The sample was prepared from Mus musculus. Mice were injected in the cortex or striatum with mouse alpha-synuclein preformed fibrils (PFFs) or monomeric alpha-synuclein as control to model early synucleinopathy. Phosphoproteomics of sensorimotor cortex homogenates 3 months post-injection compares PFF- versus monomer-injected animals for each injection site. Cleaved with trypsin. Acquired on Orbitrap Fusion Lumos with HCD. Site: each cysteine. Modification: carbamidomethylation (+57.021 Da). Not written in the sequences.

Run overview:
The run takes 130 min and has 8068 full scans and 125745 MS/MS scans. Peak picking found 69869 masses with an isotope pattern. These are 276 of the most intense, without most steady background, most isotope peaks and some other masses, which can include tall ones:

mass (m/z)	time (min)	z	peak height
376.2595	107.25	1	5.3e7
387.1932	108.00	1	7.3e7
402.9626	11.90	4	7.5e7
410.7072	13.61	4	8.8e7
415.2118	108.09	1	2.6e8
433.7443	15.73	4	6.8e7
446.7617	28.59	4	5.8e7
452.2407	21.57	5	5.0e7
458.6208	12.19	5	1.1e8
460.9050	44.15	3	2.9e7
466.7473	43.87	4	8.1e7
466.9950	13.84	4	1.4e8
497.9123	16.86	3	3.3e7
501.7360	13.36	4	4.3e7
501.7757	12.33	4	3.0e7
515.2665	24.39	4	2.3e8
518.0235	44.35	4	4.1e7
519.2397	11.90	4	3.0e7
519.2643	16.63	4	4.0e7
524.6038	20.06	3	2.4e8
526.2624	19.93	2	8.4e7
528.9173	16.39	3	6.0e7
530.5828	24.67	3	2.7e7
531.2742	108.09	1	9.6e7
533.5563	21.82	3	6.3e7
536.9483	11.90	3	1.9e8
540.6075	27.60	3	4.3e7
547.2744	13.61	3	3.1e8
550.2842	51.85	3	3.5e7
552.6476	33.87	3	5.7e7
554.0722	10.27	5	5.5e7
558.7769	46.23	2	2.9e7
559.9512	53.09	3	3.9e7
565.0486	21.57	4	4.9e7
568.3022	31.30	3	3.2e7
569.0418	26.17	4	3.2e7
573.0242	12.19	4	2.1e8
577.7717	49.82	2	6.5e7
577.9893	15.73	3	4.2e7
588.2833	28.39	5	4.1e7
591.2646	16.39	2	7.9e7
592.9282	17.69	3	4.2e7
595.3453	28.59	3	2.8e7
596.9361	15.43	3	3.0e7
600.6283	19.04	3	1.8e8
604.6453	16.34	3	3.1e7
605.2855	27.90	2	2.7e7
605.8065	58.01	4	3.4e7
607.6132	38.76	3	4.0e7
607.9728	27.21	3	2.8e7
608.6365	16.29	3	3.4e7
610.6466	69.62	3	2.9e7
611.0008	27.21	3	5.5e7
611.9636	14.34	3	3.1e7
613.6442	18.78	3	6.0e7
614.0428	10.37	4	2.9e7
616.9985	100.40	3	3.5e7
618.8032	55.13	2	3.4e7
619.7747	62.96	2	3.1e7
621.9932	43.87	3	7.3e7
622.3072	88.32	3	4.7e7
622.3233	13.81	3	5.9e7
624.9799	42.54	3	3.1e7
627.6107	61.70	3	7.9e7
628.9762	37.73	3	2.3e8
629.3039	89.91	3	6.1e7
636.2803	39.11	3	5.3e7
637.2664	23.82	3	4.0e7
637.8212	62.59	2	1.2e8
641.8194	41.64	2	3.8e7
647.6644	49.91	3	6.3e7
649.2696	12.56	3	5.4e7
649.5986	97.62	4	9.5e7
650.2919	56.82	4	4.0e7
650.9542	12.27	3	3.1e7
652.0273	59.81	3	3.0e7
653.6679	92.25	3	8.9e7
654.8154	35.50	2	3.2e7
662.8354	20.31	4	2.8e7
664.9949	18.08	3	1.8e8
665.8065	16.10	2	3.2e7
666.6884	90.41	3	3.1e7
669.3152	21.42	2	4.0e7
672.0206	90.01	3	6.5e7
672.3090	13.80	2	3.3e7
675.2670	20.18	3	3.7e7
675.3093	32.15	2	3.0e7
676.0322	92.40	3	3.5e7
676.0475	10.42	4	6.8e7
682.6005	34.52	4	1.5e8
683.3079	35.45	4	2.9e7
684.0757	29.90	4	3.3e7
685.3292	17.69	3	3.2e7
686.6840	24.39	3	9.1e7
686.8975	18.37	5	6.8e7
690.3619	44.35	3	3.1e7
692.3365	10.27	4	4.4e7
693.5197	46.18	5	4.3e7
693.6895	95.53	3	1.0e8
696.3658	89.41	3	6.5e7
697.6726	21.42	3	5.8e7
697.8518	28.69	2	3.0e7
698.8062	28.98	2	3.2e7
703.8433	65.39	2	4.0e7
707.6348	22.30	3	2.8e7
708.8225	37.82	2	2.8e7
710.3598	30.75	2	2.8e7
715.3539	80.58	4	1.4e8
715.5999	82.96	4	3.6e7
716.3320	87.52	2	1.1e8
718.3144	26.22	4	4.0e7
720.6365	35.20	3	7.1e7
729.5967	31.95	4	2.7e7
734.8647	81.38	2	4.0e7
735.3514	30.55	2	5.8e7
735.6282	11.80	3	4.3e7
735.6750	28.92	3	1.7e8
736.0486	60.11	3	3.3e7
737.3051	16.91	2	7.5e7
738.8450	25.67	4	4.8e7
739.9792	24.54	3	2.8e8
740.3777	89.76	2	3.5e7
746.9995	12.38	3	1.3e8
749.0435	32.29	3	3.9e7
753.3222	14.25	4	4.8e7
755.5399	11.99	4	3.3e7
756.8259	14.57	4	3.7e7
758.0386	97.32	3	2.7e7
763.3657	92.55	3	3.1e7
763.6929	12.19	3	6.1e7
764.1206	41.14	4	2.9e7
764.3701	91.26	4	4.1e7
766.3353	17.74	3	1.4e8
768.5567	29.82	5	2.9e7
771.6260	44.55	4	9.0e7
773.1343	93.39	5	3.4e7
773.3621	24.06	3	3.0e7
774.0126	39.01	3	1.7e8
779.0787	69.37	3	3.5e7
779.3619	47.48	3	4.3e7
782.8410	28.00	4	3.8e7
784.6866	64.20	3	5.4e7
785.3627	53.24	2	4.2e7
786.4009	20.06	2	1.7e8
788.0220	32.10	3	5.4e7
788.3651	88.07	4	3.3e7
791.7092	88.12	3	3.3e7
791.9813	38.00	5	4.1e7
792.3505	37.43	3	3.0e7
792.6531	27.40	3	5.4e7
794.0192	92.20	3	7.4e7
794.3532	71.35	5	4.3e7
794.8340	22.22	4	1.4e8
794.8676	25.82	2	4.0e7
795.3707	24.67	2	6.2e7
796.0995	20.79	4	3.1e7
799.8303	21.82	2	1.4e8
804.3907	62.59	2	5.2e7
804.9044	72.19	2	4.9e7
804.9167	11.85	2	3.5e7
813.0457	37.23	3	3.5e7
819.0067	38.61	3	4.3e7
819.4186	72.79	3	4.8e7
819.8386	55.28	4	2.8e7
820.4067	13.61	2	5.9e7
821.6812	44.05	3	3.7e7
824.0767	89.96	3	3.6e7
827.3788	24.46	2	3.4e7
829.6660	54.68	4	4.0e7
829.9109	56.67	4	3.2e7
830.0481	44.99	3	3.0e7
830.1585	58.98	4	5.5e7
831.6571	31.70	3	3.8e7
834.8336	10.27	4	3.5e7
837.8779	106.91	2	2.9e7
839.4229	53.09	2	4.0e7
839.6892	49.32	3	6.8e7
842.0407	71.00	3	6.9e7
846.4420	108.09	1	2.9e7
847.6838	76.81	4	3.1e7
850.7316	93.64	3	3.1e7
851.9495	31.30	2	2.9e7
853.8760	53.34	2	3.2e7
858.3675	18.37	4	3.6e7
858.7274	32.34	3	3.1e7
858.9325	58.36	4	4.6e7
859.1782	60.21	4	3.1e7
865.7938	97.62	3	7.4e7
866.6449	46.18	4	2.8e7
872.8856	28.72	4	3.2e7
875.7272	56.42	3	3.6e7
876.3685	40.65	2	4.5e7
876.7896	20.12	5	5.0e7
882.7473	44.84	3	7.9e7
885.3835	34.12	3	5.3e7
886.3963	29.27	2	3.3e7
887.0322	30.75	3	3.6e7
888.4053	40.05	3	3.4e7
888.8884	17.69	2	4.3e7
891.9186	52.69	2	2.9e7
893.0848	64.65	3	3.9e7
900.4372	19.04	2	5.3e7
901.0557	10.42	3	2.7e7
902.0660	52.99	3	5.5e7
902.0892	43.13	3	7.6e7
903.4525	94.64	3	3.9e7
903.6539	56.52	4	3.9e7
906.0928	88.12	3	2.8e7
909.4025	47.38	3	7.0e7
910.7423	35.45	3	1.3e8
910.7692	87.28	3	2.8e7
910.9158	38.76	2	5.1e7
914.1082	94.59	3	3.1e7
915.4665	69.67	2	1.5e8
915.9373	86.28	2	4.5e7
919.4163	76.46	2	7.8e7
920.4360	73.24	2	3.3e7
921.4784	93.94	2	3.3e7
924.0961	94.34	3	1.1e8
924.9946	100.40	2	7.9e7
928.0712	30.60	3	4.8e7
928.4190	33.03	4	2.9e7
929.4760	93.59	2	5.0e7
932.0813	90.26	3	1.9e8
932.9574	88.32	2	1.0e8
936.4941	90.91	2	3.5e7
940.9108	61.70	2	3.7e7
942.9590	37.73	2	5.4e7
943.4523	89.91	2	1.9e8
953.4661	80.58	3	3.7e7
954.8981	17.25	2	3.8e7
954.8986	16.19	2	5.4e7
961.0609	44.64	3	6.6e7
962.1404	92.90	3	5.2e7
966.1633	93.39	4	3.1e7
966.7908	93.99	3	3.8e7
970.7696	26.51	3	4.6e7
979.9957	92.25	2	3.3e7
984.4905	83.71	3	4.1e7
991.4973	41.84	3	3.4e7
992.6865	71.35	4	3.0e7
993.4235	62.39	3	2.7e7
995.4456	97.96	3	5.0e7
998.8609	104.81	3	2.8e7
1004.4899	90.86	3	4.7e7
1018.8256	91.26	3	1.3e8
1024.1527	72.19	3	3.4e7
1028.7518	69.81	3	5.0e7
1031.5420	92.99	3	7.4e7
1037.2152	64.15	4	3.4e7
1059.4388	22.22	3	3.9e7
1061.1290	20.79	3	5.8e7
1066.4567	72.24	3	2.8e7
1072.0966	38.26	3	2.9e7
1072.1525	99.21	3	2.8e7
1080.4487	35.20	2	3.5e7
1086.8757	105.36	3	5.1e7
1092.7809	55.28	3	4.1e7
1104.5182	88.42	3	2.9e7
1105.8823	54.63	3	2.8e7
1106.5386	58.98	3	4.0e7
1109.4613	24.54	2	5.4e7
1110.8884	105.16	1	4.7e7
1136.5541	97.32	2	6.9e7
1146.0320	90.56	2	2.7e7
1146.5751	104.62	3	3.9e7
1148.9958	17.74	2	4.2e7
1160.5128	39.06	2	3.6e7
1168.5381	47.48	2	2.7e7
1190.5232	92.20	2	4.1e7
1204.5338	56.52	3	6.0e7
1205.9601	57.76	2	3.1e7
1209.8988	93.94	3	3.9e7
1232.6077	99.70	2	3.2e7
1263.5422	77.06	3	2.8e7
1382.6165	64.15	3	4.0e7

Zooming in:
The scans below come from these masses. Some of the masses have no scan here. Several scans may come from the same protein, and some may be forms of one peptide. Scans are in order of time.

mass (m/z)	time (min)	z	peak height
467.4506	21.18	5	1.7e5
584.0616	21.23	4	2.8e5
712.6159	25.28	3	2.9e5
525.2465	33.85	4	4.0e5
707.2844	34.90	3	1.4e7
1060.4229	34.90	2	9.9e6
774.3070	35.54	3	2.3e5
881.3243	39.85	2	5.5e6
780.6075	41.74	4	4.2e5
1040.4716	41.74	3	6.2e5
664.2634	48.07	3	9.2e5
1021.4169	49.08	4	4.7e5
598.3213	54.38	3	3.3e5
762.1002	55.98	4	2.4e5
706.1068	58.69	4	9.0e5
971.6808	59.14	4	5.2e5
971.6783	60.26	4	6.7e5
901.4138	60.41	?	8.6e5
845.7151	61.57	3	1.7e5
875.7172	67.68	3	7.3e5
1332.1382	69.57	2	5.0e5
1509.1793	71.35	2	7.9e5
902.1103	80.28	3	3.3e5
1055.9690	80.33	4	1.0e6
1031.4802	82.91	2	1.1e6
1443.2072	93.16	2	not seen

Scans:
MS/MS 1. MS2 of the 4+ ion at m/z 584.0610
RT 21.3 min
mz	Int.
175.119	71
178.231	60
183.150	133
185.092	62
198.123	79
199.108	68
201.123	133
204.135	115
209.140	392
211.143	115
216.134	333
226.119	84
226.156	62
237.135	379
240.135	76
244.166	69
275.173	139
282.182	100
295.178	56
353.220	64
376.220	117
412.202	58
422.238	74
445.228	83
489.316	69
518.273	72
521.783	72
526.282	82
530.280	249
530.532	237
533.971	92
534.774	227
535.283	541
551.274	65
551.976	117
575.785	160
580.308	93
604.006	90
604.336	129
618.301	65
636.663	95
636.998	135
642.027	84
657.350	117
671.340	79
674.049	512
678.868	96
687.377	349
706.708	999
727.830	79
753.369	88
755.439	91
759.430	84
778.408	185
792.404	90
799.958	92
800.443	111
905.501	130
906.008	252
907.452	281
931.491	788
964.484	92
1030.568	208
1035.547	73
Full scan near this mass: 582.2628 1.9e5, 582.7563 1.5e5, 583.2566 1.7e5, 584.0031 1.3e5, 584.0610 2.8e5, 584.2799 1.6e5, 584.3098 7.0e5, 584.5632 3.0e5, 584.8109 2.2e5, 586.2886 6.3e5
ID: SKPLAAS[+79.9663]PKPGALKESSDKVSR
How sure: 0.90
Fragment matches: 175.12 y1, 198.12 b2-H2O, 199.11 b2-NH3, 216.13 b2, 226.12 PGA internal, 282.18 PLA internal, 295.18 b3-H2O, 353.22 PLAA internal, 445.23 y8-H2O^2, 489.32 y4, 518.27 y9^2, 530.28 y20^4, 530.53 y20^4 isotope, 604.34 y5, 636.66 y18^3, 637.00 y18^3 isotope, 678.87 y13-NH3^2, 687.38 y13^2, 706.71 y20^3, 778.41 y7, 799.96 y15^2, 905.50 y18-H3PO4^2, 906.01 y18-H3PO4^2 isotope, 907.45 y8, 1035.55 y9
Probably mixed in: HVGDLGNVTAGK, charge 2, m/z 584.31; its peaks: 204.14 y2, 237.14 b2, 275.17 y3, 376.22 y4, 792.40 b8, 931.49 y10, 964.48 b10

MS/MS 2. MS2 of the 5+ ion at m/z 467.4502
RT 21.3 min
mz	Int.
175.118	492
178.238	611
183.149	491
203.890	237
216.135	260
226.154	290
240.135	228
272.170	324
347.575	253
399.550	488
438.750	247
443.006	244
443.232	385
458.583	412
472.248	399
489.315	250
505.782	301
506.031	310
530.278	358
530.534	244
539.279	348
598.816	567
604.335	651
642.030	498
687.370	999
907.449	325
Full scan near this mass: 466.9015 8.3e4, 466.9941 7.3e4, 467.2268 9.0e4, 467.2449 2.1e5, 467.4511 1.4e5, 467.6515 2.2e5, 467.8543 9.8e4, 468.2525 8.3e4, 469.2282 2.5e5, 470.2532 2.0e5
Same neutral mass as scan 1, in a different charge state and at about the same time. The peaks in common include scan 1's b2, y1, y4, y5, y8 and y13^2.
ID: SKPLAAS[+79.9663]PKPGALKESSDKVSR
How sure: 0.85
Competing matches: S[+79.9663]KPLAASPKPGALKESSDKVSR, probability 0.05
The peaks do not settle the modification site.
Fragment matches (best match): 175.12 y1, 216.14 b2, 458.58 y13^3, 489.32 y4, 604.34 y5, 687.37 y13^2, 907.45 y8

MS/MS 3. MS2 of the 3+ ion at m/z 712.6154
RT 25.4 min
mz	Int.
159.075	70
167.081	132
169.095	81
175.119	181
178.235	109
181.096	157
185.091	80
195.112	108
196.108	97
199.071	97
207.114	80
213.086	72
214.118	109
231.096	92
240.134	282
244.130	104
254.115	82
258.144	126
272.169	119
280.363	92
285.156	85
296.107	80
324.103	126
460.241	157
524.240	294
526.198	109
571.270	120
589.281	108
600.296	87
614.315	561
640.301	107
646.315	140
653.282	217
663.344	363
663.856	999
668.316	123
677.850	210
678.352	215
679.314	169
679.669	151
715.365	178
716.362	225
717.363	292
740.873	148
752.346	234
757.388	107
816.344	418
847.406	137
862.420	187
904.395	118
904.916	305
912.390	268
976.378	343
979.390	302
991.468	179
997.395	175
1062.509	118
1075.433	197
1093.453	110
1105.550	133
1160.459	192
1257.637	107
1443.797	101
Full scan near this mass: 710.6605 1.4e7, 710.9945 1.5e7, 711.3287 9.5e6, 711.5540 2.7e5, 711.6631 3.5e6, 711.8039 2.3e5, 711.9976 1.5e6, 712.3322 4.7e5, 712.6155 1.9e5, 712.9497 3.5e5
ID: TTRS[+79.9663]PDTSAYCYETM[+15.9949]EK
How sure: 0.45
Competing matches: TT[+79.9663]RSPDTSAYCYETM[+15.9949]EK, probability 0.25; T[+79.9663]TRSPDTSAYCYETM[+15.9949]EK, probability 0.20
The peaks do not settle the modification site.
Fragment matches (best match): 185.09 b2-H2O, 258.14 y2-H2O, 460.24 y4-CH4SO, 524.24 y4, 526.20 b4, 589.28 y5-CH4SO, 640.30 b6-H3PO4, 653.28 y5, 752.35 y6-CH4SO, 816.34 y6, 976.38 y7, 979.39 b9-H2O, 997.40 b9, 1075.43 y8-CH4SO, 1160.46 b10

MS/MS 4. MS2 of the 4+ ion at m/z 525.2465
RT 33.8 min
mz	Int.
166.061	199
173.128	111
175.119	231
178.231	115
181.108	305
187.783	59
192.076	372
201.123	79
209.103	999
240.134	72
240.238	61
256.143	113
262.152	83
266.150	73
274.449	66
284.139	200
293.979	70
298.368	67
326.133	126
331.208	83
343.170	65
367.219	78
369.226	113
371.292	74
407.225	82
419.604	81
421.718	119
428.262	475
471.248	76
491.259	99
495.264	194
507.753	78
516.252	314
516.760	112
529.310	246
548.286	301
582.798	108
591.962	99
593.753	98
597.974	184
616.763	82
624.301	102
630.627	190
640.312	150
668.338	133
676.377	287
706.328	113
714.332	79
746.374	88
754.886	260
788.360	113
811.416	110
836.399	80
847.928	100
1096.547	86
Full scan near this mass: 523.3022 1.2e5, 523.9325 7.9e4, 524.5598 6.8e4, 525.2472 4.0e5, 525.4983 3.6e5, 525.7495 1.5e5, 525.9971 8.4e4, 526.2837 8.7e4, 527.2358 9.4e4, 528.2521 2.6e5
ID: AHPWTKDS[+79.9663]PGAGHFTPGVR
How sure: 0.99
Fragment matches: 175.12 y1, 181.11 a2, 209.10 b2, 256.14 PW-CO internal, 284.14 PW internal, 331.21 y3, 407.23 y7^2, 428.26 y4, 471.25 y9^2, 529.31 y5, 548.29 y11^2, 582.80 y12-H3PO4^2, 630.63 y17^3, 640.31 y13-H3PO4^2, 676.38 y6, 754.89 y15-H3PO4^2, 836.40 b7, 847.93 y16-H3PO4^2

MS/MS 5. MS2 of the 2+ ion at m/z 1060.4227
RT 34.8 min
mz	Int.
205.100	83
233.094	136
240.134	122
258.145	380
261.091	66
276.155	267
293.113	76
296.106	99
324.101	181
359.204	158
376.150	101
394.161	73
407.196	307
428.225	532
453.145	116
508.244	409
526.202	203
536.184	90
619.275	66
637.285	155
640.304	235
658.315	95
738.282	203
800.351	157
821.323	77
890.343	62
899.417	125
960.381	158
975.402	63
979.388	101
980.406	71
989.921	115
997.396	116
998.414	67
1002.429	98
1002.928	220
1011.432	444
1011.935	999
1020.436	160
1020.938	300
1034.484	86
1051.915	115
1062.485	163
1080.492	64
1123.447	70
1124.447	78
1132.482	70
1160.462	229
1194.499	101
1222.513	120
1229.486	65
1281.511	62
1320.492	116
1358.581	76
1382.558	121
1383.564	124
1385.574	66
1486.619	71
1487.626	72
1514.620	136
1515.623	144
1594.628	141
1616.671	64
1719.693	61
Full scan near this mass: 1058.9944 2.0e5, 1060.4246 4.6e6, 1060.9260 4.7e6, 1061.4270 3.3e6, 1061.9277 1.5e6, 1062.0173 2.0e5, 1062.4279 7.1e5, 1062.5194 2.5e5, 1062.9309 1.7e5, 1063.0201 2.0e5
ID: TTRS[+79.9663]PDTSAYCYETMEK
How sure: 0.99
Fragment matches: 205.10 TM-CO internal, 233.09 TM internal, 258.15 y2-H2O, 261.09 ME internal, 276.16 y2, 293.11 YE internal, 296.11 YC-CO internal, 324.10 YC internal, 359.20 b3, 376.15 YET-H2O internal, 394.16 YET internal, 407.20 y3, 428.23 b4-H3PO4, 453.15 CYE internal, 508.24 y4, 526.20 b4, 536.18 RS[+79.9663]PD internal, 619.28 y5-H2O, 637.29 y5, 640.30 b6-H3PO4, 738.28 b6, 800.35 y6, 821.32 b7-H2O, 899.42 b9-H3PO4, 960.38 y7, 979.39 b9-H2O, 997.40 b9, 1011.43 p-H3PO4^2, 1011.94 p-H3PO4^2 isotope, 1051.92 p-NH3^2, 1062.49 b10-H3PO4, 1123.45 y8, 1124.45 y8 isotope, 1160.46 b10, 1222.51 b11-H3PO4, 1281.51 y10, 1320.49 b11, 1382.56 y11, 1383.56 y11 isotope, 1385.57 b12-H3PO4, 1514.62 b13-H3PO4, 1515.62 b13-H3PO4 isotope, 1594.63 y13

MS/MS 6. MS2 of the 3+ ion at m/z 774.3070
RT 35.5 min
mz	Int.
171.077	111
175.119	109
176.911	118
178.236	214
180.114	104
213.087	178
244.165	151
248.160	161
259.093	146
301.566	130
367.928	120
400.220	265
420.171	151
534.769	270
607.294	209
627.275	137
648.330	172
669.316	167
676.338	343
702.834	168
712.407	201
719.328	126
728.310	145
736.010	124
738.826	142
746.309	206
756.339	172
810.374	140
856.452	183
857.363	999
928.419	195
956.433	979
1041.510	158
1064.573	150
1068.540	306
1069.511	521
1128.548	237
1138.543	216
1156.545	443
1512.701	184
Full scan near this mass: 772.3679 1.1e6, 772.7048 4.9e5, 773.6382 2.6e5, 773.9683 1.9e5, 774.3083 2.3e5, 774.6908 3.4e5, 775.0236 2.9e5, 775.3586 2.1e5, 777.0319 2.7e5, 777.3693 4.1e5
ID: not identified

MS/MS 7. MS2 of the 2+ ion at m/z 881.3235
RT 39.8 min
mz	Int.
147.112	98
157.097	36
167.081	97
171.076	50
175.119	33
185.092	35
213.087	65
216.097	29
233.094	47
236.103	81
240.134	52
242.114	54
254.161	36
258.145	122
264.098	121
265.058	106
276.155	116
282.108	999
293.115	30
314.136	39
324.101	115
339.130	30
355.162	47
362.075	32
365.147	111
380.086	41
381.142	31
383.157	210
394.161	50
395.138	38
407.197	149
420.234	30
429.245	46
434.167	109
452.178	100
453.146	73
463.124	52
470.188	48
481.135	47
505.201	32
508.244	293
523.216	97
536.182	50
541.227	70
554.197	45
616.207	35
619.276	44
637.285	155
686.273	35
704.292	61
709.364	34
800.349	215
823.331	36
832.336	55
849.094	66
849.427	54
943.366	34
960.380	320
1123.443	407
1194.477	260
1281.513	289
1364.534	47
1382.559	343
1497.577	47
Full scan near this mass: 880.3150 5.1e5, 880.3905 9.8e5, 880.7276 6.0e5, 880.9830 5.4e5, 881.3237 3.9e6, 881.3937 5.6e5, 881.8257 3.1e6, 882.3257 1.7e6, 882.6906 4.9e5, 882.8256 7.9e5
Against scan 5, this peptide measures about 358.20 Da lighter. The peaks in common include that scan's y3, y4, y5, y6, y7, y8, y10 and y11. Shifted by that mass: scan 5's b6 to 380.09 (b3 here).
ID: S[+79.9663]PDTSAYCYETMEK
How sure: 0.99
Fragment matches: 147.11 y1, 167.08 b2-H3PO4, 185.09 PD-CO internal, 213.09 PD internal, 233.09 TM internal, 258.15 y2-H2O, 265.06 b2, 276.16 y2, 282.11 b3-H3PO4, 293.12 YE internal, 314.14 PDT internal, 324.10 YC internal, 362.08 b3-H2O, 380.09 b3, 383.16 b4-H3PO4, 394.16 YET internal, 395.14 AYC internal, 407.20 y3, 453.15 CYE internal, 463.12 b4-H2O, 470.19 b5-H3PO4, 481.14 b4, 508.24 y4, 541.23 b6-H3PO4, 616.21 YCYE internal, 619.28 y5-H2O, 637.29 y5, 704.29 b7-H3PO4, 800.35 y6, 832.34 p-H3PO4^2, 960.38 y7, 1123.44 y8, 1194.48 y9, 1281.51 y10, 1382.56 y11, 1497.58 y12

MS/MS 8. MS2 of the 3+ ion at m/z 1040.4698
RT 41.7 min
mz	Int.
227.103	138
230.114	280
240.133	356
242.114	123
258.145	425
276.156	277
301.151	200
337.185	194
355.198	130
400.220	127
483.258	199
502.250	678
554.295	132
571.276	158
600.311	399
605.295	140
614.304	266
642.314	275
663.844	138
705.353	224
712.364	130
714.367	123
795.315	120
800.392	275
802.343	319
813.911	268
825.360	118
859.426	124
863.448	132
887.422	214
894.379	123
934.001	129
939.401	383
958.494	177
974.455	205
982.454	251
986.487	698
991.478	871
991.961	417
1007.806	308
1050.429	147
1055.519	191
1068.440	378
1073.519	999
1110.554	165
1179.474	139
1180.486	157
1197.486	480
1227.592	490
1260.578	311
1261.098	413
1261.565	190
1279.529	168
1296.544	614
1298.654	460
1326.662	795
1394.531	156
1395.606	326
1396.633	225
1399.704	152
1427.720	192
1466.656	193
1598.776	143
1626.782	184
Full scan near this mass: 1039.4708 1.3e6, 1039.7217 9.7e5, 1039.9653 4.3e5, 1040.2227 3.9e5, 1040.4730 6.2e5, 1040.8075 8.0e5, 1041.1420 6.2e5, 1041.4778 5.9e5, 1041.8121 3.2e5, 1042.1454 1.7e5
ID: VSAEGEARSVSPGVTQAVVEEHCAS[+79.9663]PEEK
How sure: 0.99
Fragment matches: 227.10 PE internal, 230.11 TQ internal, 240.13 b3-H2O, 242.11 SPG internal, 258.15 b3, 276.16 y2, 301.15 TQA internal, 355.20 PGVT internal, 400.22 VTQA internal, 483.26 PGVTQ internal, 502.25 y4, 554.30 PGVTQA internal, 571.28 y5-H3PO4, 605.30 b13-H2O^2, 614.30 b13^2, 642.31 y6-H3PO4, 663.84 b14^2, 705.35 b15-H2O^2, 714.37 b15^2, 800.39 b8, 802.34 y7-H3PO4, 813.91 b17^2, 859.43 a9, 863.45 b18^2, 887.42 b9, 939.40 y8-H3PO4, 958.49 a10, 986.49 b10, 1007.81 p-H3PO4^3, 1055.52 b11-H2O, 1068.44 y9-H3PO4, 1073.52 b11, 1110.55 b22^2, 1197.49 y10-H3PO4, 1227.59 b13, 1260.58 b25-H3PO4^2, 1296.54 y11-H3PO4, 1326.66 b14, 1394.53 y11, 1395.61 y12-H3PO4, 1427.72 b15, 1466.66 y13-H3PO4, 1626.78 b17

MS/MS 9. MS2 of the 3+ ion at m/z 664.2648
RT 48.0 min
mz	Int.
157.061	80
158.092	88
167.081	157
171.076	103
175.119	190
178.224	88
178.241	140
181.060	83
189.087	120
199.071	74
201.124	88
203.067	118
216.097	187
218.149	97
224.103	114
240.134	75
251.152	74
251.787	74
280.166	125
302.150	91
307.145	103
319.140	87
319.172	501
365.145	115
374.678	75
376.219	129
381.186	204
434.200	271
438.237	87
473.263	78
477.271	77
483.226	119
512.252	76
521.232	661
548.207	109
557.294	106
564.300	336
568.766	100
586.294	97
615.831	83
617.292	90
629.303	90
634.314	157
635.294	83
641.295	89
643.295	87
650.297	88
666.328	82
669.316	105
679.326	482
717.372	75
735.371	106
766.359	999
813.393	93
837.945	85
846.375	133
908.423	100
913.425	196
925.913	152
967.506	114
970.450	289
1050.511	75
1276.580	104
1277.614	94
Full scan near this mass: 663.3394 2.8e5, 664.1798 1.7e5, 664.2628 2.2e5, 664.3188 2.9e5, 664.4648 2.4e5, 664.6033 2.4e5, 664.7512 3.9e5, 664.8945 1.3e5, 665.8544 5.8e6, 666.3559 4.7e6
ID: ESS[+79.9663]PLYS[+79.9663]PGFSDSTSAAK
How sure: 0.70
Competing matches: ES[+79.9663]SPLYS[+79.9663]PGFSDSTSAAK, probability 0.25
The peaks do not settle the modification site.
Fragment matches (best match): 189.09 a2, 199.07 b2-H2O, 201.12 y2-NH3, 218.15 y2, 302.15 PGF internal, 374.68 y8-H2O^2, 376.22 y4, 477.27 y5, 564.30 y6, 568.77 y12-H3PO4^2, 650.30 y13-H3PO4^2, 679.33 y7, 766.36 y8, 913.43 y9, 970.45 y10

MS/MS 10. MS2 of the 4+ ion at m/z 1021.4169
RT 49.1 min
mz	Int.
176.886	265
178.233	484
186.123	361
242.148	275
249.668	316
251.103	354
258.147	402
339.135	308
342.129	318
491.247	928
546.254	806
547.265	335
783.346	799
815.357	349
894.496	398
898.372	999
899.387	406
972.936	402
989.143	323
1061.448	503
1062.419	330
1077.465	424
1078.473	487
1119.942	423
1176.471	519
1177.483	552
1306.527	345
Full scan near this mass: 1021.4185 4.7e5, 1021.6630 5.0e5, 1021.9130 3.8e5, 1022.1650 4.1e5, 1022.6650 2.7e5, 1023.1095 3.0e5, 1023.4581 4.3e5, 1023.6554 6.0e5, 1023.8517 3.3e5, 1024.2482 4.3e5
ID: DSGGKTPGDFNYAYQKPENAAGS[+79.9663]PDEEDYDYESQEK with an M+1 precursor
How sure: 0.45
Competing matches: DSGGKTPGDFNY[+79.9663]AYQKPENAAGSPDEEDYDYESQEK with an M+1 precursor, probability 0.05
The peaks do not settle the modification site.
Fragment matches (best match): 186.12 GK internal, 258.15 y2-H2O, 342.13 PDE internal, 491.25 y4, 546.25 b6, 783.35 y6, 815.36 b9, 898.37 y7, 1061.45 y8, 1176.47 y9, 1177.48 y9 isotope

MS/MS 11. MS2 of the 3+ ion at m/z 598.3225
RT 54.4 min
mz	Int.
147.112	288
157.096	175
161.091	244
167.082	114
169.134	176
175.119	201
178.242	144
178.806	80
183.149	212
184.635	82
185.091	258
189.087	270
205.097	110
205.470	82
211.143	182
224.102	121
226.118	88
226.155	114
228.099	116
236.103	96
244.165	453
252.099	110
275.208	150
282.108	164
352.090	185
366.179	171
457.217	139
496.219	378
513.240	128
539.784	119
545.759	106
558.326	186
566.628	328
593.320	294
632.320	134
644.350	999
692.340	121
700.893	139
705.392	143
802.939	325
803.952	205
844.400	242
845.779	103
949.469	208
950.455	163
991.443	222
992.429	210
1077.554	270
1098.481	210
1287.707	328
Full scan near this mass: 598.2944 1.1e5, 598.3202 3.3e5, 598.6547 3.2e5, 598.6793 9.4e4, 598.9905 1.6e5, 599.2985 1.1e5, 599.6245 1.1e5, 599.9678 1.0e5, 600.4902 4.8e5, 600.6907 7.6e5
ID: STGFIPIKEDFGPEKK
How sure: 0.99
Fragment matches: 147.11 y1, 161.09 a2, 189.09 b2, 228.10 b3-H2O, 275.21 y2, 558.33 y5, 644.35 y11^2, 700.89 y12^2, 705.39 y6, 802.94 y14^2, 949.47 y8, 1077.55 y9

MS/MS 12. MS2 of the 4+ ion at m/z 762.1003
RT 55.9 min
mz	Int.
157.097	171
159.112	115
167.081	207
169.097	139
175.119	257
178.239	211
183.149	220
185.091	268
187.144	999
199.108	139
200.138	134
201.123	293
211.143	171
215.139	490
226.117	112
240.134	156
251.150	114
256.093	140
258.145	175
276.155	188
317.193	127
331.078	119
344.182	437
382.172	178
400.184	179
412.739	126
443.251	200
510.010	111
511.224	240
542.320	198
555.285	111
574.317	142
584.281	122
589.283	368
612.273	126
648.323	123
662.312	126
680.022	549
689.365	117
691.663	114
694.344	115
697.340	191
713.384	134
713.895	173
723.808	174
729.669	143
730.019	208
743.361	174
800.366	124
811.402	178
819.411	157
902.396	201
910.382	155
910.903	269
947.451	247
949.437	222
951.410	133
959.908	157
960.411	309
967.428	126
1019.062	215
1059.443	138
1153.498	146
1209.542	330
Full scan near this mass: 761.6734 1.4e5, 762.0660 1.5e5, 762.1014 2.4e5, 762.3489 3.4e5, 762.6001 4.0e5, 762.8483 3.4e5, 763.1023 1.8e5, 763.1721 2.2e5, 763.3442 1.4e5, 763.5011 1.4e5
ID: TLEVVSPSQSVTGSAGHTPYYQS[+79.9663]PTDEK
How sure: 0.80
Competing matches: TLEVVSPSQSVTGSAGHT[+79.9663]PYYQSPTDEK, probability 0.05
The peaks do not settle the modification site.
Fragment matches (best match): 187.14 a2, 215.14 b2, 258.15 y2-H2O, 276.16 y2, 344.18 b3, 400.18 SPSQ internal, 443.25 b4, 542.32 b5, 589.28 y5, 819.41 b17^2, 910.90 y17-H3PO4^2, 949.44 y8-H3PO4, 1209.54 y10-H3PO4

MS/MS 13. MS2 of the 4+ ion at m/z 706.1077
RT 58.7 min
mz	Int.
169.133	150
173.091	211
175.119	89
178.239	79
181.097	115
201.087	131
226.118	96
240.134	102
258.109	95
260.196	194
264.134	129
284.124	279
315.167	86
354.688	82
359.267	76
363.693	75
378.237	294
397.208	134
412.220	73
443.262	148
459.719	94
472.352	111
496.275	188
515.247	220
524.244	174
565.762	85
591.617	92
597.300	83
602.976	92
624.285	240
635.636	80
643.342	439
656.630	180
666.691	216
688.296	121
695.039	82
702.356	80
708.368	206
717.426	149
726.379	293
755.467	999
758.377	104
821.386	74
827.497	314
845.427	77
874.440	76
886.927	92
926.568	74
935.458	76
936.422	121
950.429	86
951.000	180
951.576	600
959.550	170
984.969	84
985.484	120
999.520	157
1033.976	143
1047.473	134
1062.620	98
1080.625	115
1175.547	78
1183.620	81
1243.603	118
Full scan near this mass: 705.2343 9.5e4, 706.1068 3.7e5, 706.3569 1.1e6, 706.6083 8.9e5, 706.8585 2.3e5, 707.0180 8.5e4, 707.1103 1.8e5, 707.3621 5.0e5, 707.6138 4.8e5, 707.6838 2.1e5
ID: AEKGEKT[+79.9663]PPDTELHQEPVPADLVLK
How sure: 0.99
Fragment matches: 173.09 a2, 201.09 b2, 258.11 QE internal, 260.20 y2, 284.12 PAD internal, 315.17 EKG internal, 359.27 y3, 363.69 b7-H3PO4^2, 378.24 y7^2, 397.21 PADL internal, 412.22 b8-H3PO4^2, 443.26 KGEK internal, 472.35 y4, 496.28 PADLV internal, 515.25 b5, 624.29 b16^3, 643.34 b6, 656.63 b17^3, 666.69 y18^3, 726.38 b7-H3PO4, 755.47 y7, 758.38 b14-H3PO4^2, 874.44 y23^3, 886.93 b16-H3PO4^2, 935.46 b17-H3PO4^2, 951.00 y17^2, 951.58 y9, 984.97 b18-H3PO4^2, 999.52 y18^2, 1033.98 b18^2, 1062.62 y10-H2O, 1080.63 y10, 1175.55 b21^2

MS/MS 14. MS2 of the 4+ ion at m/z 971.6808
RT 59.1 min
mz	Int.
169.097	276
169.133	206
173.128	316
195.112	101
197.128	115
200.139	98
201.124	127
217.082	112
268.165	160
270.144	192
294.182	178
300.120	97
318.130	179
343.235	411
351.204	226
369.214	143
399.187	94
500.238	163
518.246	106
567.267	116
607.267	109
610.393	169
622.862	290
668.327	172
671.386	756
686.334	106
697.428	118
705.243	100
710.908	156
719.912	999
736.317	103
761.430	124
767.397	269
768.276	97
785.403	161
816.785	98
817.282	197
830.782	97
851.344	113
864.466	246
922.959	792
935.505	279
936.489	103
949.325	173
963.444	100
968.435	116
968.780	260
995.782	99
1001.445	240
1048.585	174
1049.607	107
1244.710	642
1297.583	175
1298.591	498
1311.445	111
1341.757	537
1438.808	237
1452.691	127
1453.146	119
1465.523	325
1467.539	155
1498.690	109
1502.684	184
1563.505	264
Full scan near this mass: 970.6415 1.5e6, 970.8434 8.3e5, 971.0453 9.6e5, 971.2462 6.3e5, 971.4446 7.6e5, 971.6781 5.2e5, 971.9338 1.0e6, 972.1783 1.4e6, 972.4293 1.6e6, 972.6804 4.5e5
ID: TVSETPAVPPVS[+79.9663]EDEDDDDDAT[+79.9663]PPPVIAPRPEHTK
How sure: 0.90
Fragment matches: 169.10 PA internal, 169.13 VP-CO internal, 173.13 a2, 195.11 PP internal, 197.13 VP internal, 201.12 b2, 217.08 SE internal, 268.17 PAV internal, 270.14 b3-H2O, 294.18 VPP internal, 300.12 SET-H2O internal, 318.13 SET internal, 369.21 TPAV internal, 399.19 b4-H2O, 500.24 b5-H2O, 518.25 b5, 622.86 y11^2, 668.33 b7-H2O, 671.39 y12^2, 686.33 b7, 705.24 PPVS[+79.9663]ED internal, 710.91 y13-H2O^2, 719.91 y13^2, 761.43 y14-H3PO4^2, 767.40 b8-H2O, 785.40 b8, 864.47 y7, 935.51 y8, 1048.59 y9, 1244.71 y11, 1341.76 y12, 1438.81 y13

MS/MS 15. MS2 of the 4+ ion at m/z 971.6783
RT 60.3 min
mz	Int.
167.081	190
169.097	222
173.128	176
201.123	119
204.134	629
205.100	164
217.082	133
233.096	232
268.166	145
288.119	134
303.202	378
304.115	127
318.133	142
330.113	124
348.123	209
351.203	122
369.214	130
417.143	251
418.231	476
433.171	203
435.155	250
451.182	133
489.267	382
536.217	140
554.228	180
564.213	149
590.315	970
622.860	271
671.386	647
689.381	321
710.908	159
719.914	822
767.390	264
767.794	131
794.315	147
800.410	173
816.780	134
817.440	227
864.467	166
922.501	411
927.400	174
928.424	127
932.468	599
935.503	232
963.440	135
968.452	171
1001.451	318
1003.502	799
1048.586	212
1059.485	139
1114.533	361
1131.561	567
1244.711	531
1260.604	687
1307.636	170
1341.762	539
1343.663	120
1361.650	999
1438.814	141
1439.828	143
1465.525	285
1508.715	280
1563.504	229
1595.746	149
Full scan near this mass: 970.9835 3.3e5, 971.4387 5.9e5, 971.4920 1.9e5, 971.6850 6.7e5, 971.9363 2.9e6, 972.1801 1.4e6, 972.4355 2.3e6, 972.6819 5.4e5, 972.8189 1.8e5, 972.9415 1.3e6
ID: TVSET[+79.9663]PAVPPVS[+79.9663]EDEDDDDDATPPPVIAPRPEHTK
How sure: 0.35
Competing matches: TVSET[+79.9663]PAVPPVSEDEDDDDDAT[+79.9663]PPPVIAPRPEHTK, probability 0.25; TVS[+79.9663]ETPAVPPVS[+79.9663]EDEDDDDDATPPPVIAPRPEHTK, probability 0.15; TVS[+79.9663]ETPAVPPVSEDEDDDDDAT[+79.9663]PPPVIAPRPEHTK, probability 0.10
The peaks do not settle the modification site.
Fragment matches (best match): 173.13 a2, 201.12 b2, 268.17 PAV internal, 288.12 DAT internal, 622.86 y11^2, 671.39 y12^2, 710.91 y13-H2O^2, 719.91 y13^2, 767.39 b8-H3PO4, 864.47 y7, 935.50 y8, 1048.59 y9, 1244.71 y11, 1341.76 y12, 1438.81 y13, 1439.83 y13 isotope

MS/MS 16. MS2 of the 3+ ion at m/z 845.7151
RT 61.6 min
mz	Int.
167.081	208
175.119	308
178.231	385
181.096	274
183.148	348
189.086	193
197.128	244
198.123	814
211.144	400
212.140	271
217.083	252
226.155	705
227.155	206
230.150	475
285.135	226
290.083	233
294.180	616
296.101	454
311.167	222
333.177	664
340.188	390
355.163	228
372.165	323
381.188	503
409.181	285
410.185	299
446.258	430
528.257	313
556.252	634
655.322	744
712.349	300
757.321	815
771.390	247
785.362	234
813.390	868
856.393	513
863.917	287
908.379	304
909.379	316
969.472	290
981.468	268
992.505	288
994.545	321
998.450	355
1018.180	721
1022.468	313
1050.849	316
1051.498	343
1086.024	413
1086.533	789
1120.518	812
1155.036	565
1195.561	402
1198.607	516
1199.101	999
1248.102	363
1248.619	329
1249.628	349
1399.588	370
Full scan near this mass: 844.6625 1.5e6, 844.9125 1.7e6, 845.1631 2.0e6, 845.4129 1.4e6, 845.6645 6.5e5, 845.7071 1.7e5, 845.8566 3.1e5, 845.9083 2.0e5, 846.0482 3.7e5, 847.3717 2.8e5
ID: KS[+79.9663]PSEARQDVDLCLVSSCEFK
How sure: 0.85
Fragment matches: 198.12 b2-H3PO4, 294.18 y2, 296.10 b2, 556.25 y9-H2O^2, 757.32 y6, 856.39 y7, 969.47 y8, 981.47 b9-H3PO4, 1120.52 y19^2, 1155.04 y20-H3PO4^2, 1195.56 b11-H3PO4

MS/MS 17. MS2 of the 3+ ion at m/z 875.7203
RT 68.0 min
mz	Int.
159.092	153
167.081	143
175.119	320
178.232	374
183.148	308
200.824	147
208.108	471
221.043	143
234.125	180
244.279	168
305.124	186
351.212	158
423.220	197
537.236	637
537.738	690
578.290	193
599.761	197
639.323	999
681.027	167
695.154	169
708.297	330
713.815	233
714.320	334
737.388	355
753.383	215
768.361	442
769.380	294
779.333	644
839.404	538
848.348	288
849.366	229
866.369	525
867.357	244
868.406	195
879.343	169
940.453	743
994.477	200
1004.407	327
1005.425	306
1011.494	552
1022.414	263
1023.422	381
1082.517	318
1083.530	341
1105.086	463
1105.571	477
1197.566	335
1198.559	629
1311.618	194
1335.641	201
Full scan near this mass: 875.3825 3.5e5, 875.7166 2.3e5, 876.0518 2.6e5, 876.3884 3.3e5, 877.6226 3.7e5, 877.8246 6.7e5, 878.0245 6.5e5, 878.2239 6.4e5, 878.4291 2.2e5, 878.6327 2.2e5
ID: ET[+79.9663]AAAHQASSSPPIDAATAEPYGFR
How sure: 0.55
Competing matches: ETAAAHQASSS[+79.9663]PPIDAATAEPYGFR, probability 0.20; ETAAAHQASS[+79.9663]SPPIDAATAEPYGFR, probability 0.05; ETAAAHQAS[+79.9663]SSPPIDAATAEPYGFR, probability 0.05
The peaks do not settle the modification site.
Fragment matches (best match): 175.12 y1, 423.22 PPID internal, 639.32 y5, 768.36 y6, 839.40 y7, 940.45 y8, 994.48 y9-NH3, 1011.49 y9, 1082.52 y10, 1083.53 y10 isotope, 1197.57 y11

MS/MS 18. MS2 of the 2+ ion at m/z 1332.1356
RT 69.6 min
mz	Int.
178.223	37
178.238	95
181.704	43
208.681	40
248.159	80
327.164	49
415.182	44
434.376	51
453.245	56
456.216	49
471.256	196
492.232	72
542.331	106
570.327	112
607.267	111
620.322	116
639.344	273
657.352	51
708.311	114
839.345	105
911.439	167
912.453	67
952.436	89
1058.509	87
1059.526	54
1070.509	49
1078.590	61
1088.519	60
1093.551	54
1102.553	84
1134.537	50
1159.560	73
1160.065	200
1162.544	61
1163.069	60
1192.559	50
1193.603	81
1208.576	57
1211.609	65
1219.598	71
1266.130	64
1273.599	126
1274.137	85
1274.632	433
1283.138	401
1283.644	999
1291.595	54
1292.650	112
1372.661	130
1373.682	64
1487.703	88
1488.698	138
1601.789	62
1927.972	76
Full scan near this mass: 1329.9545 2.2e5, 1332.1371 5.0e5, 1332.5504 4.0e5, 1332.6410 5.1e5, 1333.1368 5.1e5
ID: KLGGDVSPT[+79.9663]QIDVSQFGSFKEDTK
How sure: 0.65
Competing matches: KLGGDVS[+79.9663]PTQIDVSQFGSFKEDTK, probability 0.35
The peaks do not settle the modification site.
Fragment matches (best match): 248.16 y2, 453.25 b5-H2O, 471.26 b5, 492.23 y4, 542.33 a6, 570.33 b6, 620.32 y5, 639.34 b7-H2O, 657.35 b7, 911.44 y8, 1058.51 y9, 1078.59 b11-H3PO4, 1159.56 b11-NH3, 1162.54 y22-H3PO4^2, 1193.60 b12-H3PO4, 1208.58 b22^2, 1273.60 y11, 1283.14 p-H3PO4^2, 1283.64 p-H3PO4^2 isotope, 1291.60 b12, 1372.66 y12, 1487.70 y13, 1488.70 y13 isotope

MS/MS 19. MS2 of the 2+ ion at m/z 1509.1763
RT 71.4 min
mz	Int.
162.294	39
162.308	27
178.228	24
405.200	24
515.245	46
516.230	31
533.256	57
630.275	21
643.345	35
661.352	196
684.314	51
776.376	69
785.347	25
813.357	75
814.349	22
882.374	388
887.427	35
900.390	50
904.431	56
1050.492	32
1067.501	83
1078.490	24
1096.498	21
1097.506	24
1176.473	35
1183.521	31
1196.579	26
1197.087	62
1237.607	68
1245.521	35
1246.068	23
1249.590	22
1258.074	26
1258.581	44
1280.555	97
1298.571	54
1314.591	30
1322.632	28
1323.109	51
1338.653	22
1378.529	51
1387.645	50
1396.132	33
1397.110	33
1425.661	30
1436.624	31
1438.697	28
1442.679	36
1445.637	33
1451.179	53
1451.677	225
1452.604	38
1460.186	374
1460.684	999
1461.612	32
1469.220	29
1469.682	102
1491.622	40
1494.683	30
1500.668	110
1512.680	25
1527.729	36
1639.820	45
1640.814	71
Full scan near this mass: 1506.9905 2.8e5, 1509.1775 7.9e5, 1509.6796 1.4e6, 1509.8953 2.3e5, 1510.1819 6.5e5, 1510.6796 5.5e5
ID: [-17.0265]-QGFPDRES[+79.9663]PVSDLTSTGLYQDKQEEK
How sure: 0.70
Competing matches: [-17.0265]-QGFPDRESPVS[+79.9663]DLTSTGLYQDKQEEK, probability 0.25
The peaks do not settle the modification site.
Fragment matches (best match): 405.20 y3, 515.25 y4-H2O, 516.23 y4-NH3, 533.26 y4, 643.35 y5-H2O, 661.35 y5, 684.31 b6, 776.38 y6, 813.36 b7, 882.37 b8-H3PO4, 904.43 y7, 1067.50 y8, 1078.49 b10-H3PO4, 1176.47 b10, 1196.58 y21-H3PO4^2, 1197.09 y21-H3PO4^2 isotope, 1237.61 y10, 1258.07 b23-H3PO4^2, 1258.58 b23-H3PO4^2 isotope, 1280.56 b12-H3PO4, 1298.57 b23-NH3^2, 1322.63 b24-H3PO4^2, 1338.65 y11, 1378.53 b12, 1460.19 p-H3PO4^2, 1460.68 p-H3PO4^2 isotope, 1491.62 b13, 1494.68 b14-H3PO4, 1500.67 p-NH3^2, 1639.82 y14, 1640.81 y14 isotope

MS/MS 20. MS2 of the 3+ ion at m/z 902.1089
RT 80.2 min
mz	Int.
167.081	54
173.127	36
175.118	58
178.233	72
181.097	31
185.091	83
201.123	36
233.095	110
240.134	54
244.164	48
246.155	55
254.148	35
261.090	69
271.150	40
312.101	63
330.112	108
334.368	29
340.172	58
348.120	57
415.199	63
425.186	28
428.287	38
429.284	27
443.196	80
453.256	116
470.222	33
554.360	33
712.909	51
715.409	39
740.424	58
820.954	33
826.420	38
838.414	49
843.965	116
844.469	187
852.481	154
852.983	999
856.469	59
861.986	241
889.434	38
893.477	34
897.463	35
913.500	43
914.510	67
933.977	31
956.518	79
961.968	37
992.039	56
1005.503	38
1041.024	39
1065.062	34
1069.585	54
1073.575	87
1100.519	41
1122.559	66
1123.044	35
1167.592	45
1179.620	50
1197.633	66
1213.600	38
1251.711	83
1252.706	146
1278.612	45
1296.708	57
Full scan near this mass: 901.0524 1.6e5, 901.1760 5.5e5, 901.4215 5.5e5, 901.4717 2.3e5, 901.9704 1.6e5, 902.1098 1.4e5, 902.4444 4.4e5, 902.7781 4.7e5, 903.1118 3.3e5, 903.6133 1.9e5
ID: EMSLYASLASEKVQSLEGEKLS[+79.9663]PK
How sure: 0.99
Fragment matches: 233.10 a2, 244.16 y2, 261.09 b2, 330.11 b3-H2O, 348.12 b3, 443.20 b4-H2O, 554.36 y5-H3PO4, 712.91 y13-H3PO4^2, 740.42 y7-H3PO4, 820.95 y15-H3PO4^2, 826.42 y14^2, 838.41 y7, 856.47 y16-H3PO4^2, 933.98 b17^2, 956.52 y18-H3PO4^2, 992.04 y19-H3PO4^2, 1005.50 y18^2, 1041.02 y19^2, 1069.59 y10-H3PO4, 1073.58 y20-H3PO4^2, 1122.56 y20^2, 1197.63 y11-H3PO4, 1213.60 y22-H2O^2, 1278.61 y11-NH3, 1296.71 y12-H3PO4

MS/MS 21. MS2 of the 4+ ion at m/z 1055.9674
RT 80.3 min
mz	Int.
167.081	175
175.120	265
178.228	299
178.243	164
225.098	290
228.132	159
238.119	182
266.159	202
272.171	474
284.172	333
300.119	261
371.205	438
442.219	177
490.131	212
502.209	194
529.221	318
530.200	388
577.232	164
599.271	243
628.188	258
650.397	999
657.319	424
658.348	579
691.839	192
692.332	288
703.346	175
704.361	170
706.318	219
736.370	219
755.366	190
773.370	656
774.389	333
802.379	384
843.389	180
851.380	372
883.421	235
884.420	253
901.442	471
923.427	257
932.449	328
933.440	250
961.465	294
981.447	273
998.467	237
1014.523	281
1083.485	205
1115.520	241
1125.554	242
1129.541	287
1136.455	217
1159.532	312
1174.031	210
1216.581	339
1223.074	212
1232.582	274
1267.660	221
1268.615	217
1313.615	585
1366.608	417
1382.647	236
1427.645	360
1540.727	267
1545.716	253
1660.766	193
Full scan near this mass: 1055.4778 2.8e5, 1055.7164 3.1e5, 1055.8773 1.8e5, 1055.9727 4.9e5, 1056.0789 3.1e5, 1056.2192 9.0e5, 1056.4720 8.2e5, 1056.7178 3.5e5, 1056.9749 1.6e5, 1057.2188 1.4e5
ID: QSPDHPTLGAS[+79.9663]VLHITENGPTEVDYS[+79.9663]PSDIQDSSLSHK with an M+2 precursor
How sure: 0.30
Competing matches: QS[+79.9663]PDHPTLGASVLHITENGPTEVDYS[+79.9663]PSDIQDSSLSHK with an M+2 precursor, probability 0.25; QS[+79.9663]PDHPT[+79.9663]LGASVLHITENGPTEVDYSPSDIQDSSLSHK with an M+2 precursor, probability 0.05; QS[+79.9663]PDHPTLGAS[+79.9663]VLHITENGPTEVDYSPSDIQDSSLSHK with an M+2 precursor, probability 0.05
The peaks do not settle the modification site.
Fragment matches (best match): 225.10 SH internal, 266.16 y2-H2O, 284.17 y2, 300.12 SPD internal, 371.21 y3, 442.22 y8-H2O^2, 577.23 b11-H2O^2, 657.32 y12^2, 658.35 y6, 691.84 y13-H3PO4^2, 692.33 b13^2, 755.37 y7-H2O, 773.37 y7, 883.42 y8-H2O, 884.42 y8-NH3, 901.44 y8, 923.43 b17-H2O^2, 932.45 b17^2, 933.44 b9, 1014.52 y9, 1129.54 y10, 1216.58 y11, 1313.62 y12, 1366.61 b13-NH3, 1382.65 y13-H3PO4, 1545.72 y14-H3PO4, 1660.77 y15-H3PO4

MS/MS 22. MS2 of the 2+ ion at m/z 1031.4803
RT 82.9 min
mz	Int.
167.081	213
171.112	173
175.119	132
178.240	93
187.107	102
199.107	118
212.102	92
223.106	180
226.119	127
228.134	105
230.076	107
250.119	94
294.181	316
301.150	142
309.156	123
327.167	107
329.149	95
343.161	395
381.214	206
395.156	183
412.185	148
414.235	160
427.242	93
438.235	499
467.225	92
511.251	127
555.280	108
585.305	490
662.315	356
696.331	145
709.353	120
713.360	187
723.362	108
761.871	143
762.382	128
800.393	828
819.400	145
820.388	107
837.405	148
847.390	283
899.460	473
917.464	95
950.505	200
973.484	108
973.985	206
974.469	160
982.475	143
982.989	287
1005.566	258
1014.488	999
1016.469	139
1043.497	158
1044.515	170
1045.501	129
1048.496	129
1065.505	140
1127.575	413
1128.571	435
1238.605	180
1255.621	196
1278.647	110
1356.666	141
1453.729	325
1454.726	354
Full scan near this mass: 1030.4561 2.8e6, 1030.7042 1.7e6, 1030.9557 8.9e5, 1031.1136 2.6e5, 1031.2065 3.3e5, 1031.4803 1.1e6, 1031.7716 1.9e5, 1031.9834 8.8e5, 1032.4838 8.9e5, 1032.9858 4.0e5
ID: LGGDVS[+79.9663]PTQIDVSQFGSFK
How sure: 0.99
Fragment matches: 171.11 b2, 187.11 VS internal, 199.11 PT internal, 228.13 b3, 230.08 GGD internal, 294.18 y2, 309.16 PTQ-H2O internal, 327.17 PTQ internal, 343.16 b4, 381.21 y3, 438.24 y4, 511.25 b6-H3PO4, 555.28 y10-H2O^2, 585.31 y5, 696.33 y6-NH3, 709.35 b8-H3PO4, 713.36 y6, 800.39 y7, 837.41 b9-H3PO4, 899.46 y8, 1014.49 y9, 1127.58 y10, 1128.57 y10 isotope, 1238.61 y11-NH3, 1255.62 y11, 1356.67 y12, 1453.73 y13, 1454.73 y13 isotope

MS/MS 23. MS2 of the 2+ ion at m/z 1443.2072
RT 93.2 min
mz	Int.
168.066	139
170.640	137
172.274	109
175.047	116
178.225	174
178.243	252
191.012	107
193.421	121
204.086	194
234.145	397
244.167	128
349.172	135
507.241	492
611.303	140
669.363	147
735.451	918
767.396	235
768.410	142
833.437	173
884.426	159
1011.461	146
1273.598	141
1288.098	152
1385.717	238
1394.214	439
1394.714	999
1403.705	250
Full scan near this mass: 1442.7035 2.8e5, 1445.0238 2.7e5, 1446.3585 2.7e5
ID: VLSPLRS[+79.9663]PPLLGSESPYEDFLSADSK with an M+1 precursor
How sure: 0.40
Competing matches: VLS[+79.9663]PLRSPPLLGSESPYEDFLSADSK with an M+1 precursor, probability 0.15
The peaks do not settle the modification site.
Fragment matches (best match): 234.15 y2, 349.17 y3, 507.24 y5, 735.45 b7-H3PO4, 767.40 y7, 833.44 b7, 1011.46 y9

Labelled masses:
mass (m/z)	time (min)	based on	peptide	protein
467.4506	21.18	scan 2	SKPLAAS[+79.9663]PKPGALKESSDKVSR (site uncertain)	Map1b
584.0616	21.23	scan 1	SKPLAAS[+79.9663]PKPGALKESSDKVSR	Map1b
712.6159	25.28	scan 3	TTRS[+79.9663]PDTSAYCYETM[+15.9949]EK (site uncertain)	Map1b
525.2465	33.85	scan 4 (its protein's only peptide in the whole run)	AHPWTKDS[+79.9663]PGAGHFTPGVR	Gsk3b (rests on one peptide)
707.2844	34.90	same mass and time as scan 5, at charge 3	TTRS[+79.9663]PDTSAYCYETMEK	Map1b
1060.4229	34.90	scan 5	TTRS[+79.9663]PDTSAYCYETMEK	Map1b
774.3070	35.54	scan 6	unknown	-
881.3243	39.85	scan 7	S[+79.9663]PDTSAYCYETMEK	Map1b
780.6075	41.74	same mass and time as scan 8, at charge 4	VSAEGEARSVSPGVTQAVVEEHCAS[+79.9663]PEEK	Map1b
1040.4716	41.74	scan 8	VSAEGEARSVSPGVTQAVVEEHCAS[+79.9663]PEEK	Map1b
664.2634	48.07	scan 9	ESS[+79.9663]PLYS[+79.9663]PGFSDSTSAAK (site uncertain)	Map1b
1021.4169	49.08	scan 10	DSGGKTPGDFNYAYQKPENAAGS[+79.9663]PDEEDYDYESQEK with an M+1 precursor (only a guess)	Map1b, if the peptide is right
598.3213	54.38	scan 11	STGFIPIKEDFGPEKK	Map1b
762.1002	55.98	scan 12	TLEVVSPSQSVTGSAGHTPYYQS[+79.9663]PTDEK (site uncertain)	Map1b
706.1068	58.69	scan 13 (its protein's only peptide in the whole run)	AEKGEKT[+79.9663]PPDTELHQEPVPADLVLK	Fyco1 (rests on one peptide)
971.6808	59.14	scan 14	TVSETPAVPPVS[+79.9663]EDEDDDDDAT[+79.9663]PPPVIAPRPEHTK	a variant or close relative of Pak1
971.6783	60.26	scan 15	TVSET[+79.9663]PAVPPVS[+79.9663]EDEDDDDDATPPPVIAPRPEHTK (site uncertain)	a variant or close relative of Pak1
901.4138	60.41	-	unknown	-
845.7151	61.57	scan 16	KS[+79.9663]PSEARQDVDLCLVSSCEFK	Map1b
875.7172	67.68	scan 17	ET[+79.9663]AAAHQASSSPPIDAATAEPYGFR (site uncertain)	Map1b
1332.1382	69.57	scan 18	KLGGDVSPT[+79.9663]QIDVSQFGSFKEDTK (site uncertain)	Map1b
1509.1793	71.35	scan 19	[-17.0265]-QGFPDRES[+79.9663]PVSDLTSTGLYQDKQEEK (site uncertain)	Map1b
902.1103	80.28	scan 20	EMSLYASLASEKVQSLEGEKLS[+79.9663]PK	Map1b
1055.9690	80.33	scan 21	QSPDHPTLGAS[+79.9663]VLHITENGPTEVDYS[+79.9663]PSDIQDSSLSHK with an M+2 precursor (only a guess)	Map1b, if the peptide is right
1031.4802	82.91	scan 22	LGGDVS[+79.9663]PTQIDVSQFGSFK	Map1b
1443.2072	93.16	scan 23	VLSPLRS[+79.9663]PPLLGSESPYEDFLSADSK with an M+1 precursor (only a guess)	Map1b, if the peptide is right

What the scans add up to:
- Scans 1, 2, 3, 5, 7, 8, 9, 11, 12, 16, 17, 18, 19, 20 and 22: 13 peptides of Microtubule-associated protein 1B (Map1b, P14873). These scans cover residues 1283-1339, 1431-1472, 1491-1514, 1754-1777, 1787-1829, 2027-2043, 2067-2087 and 2261-2282 of its 2464 residues. Scans 10, 21 and 23 may belong here too.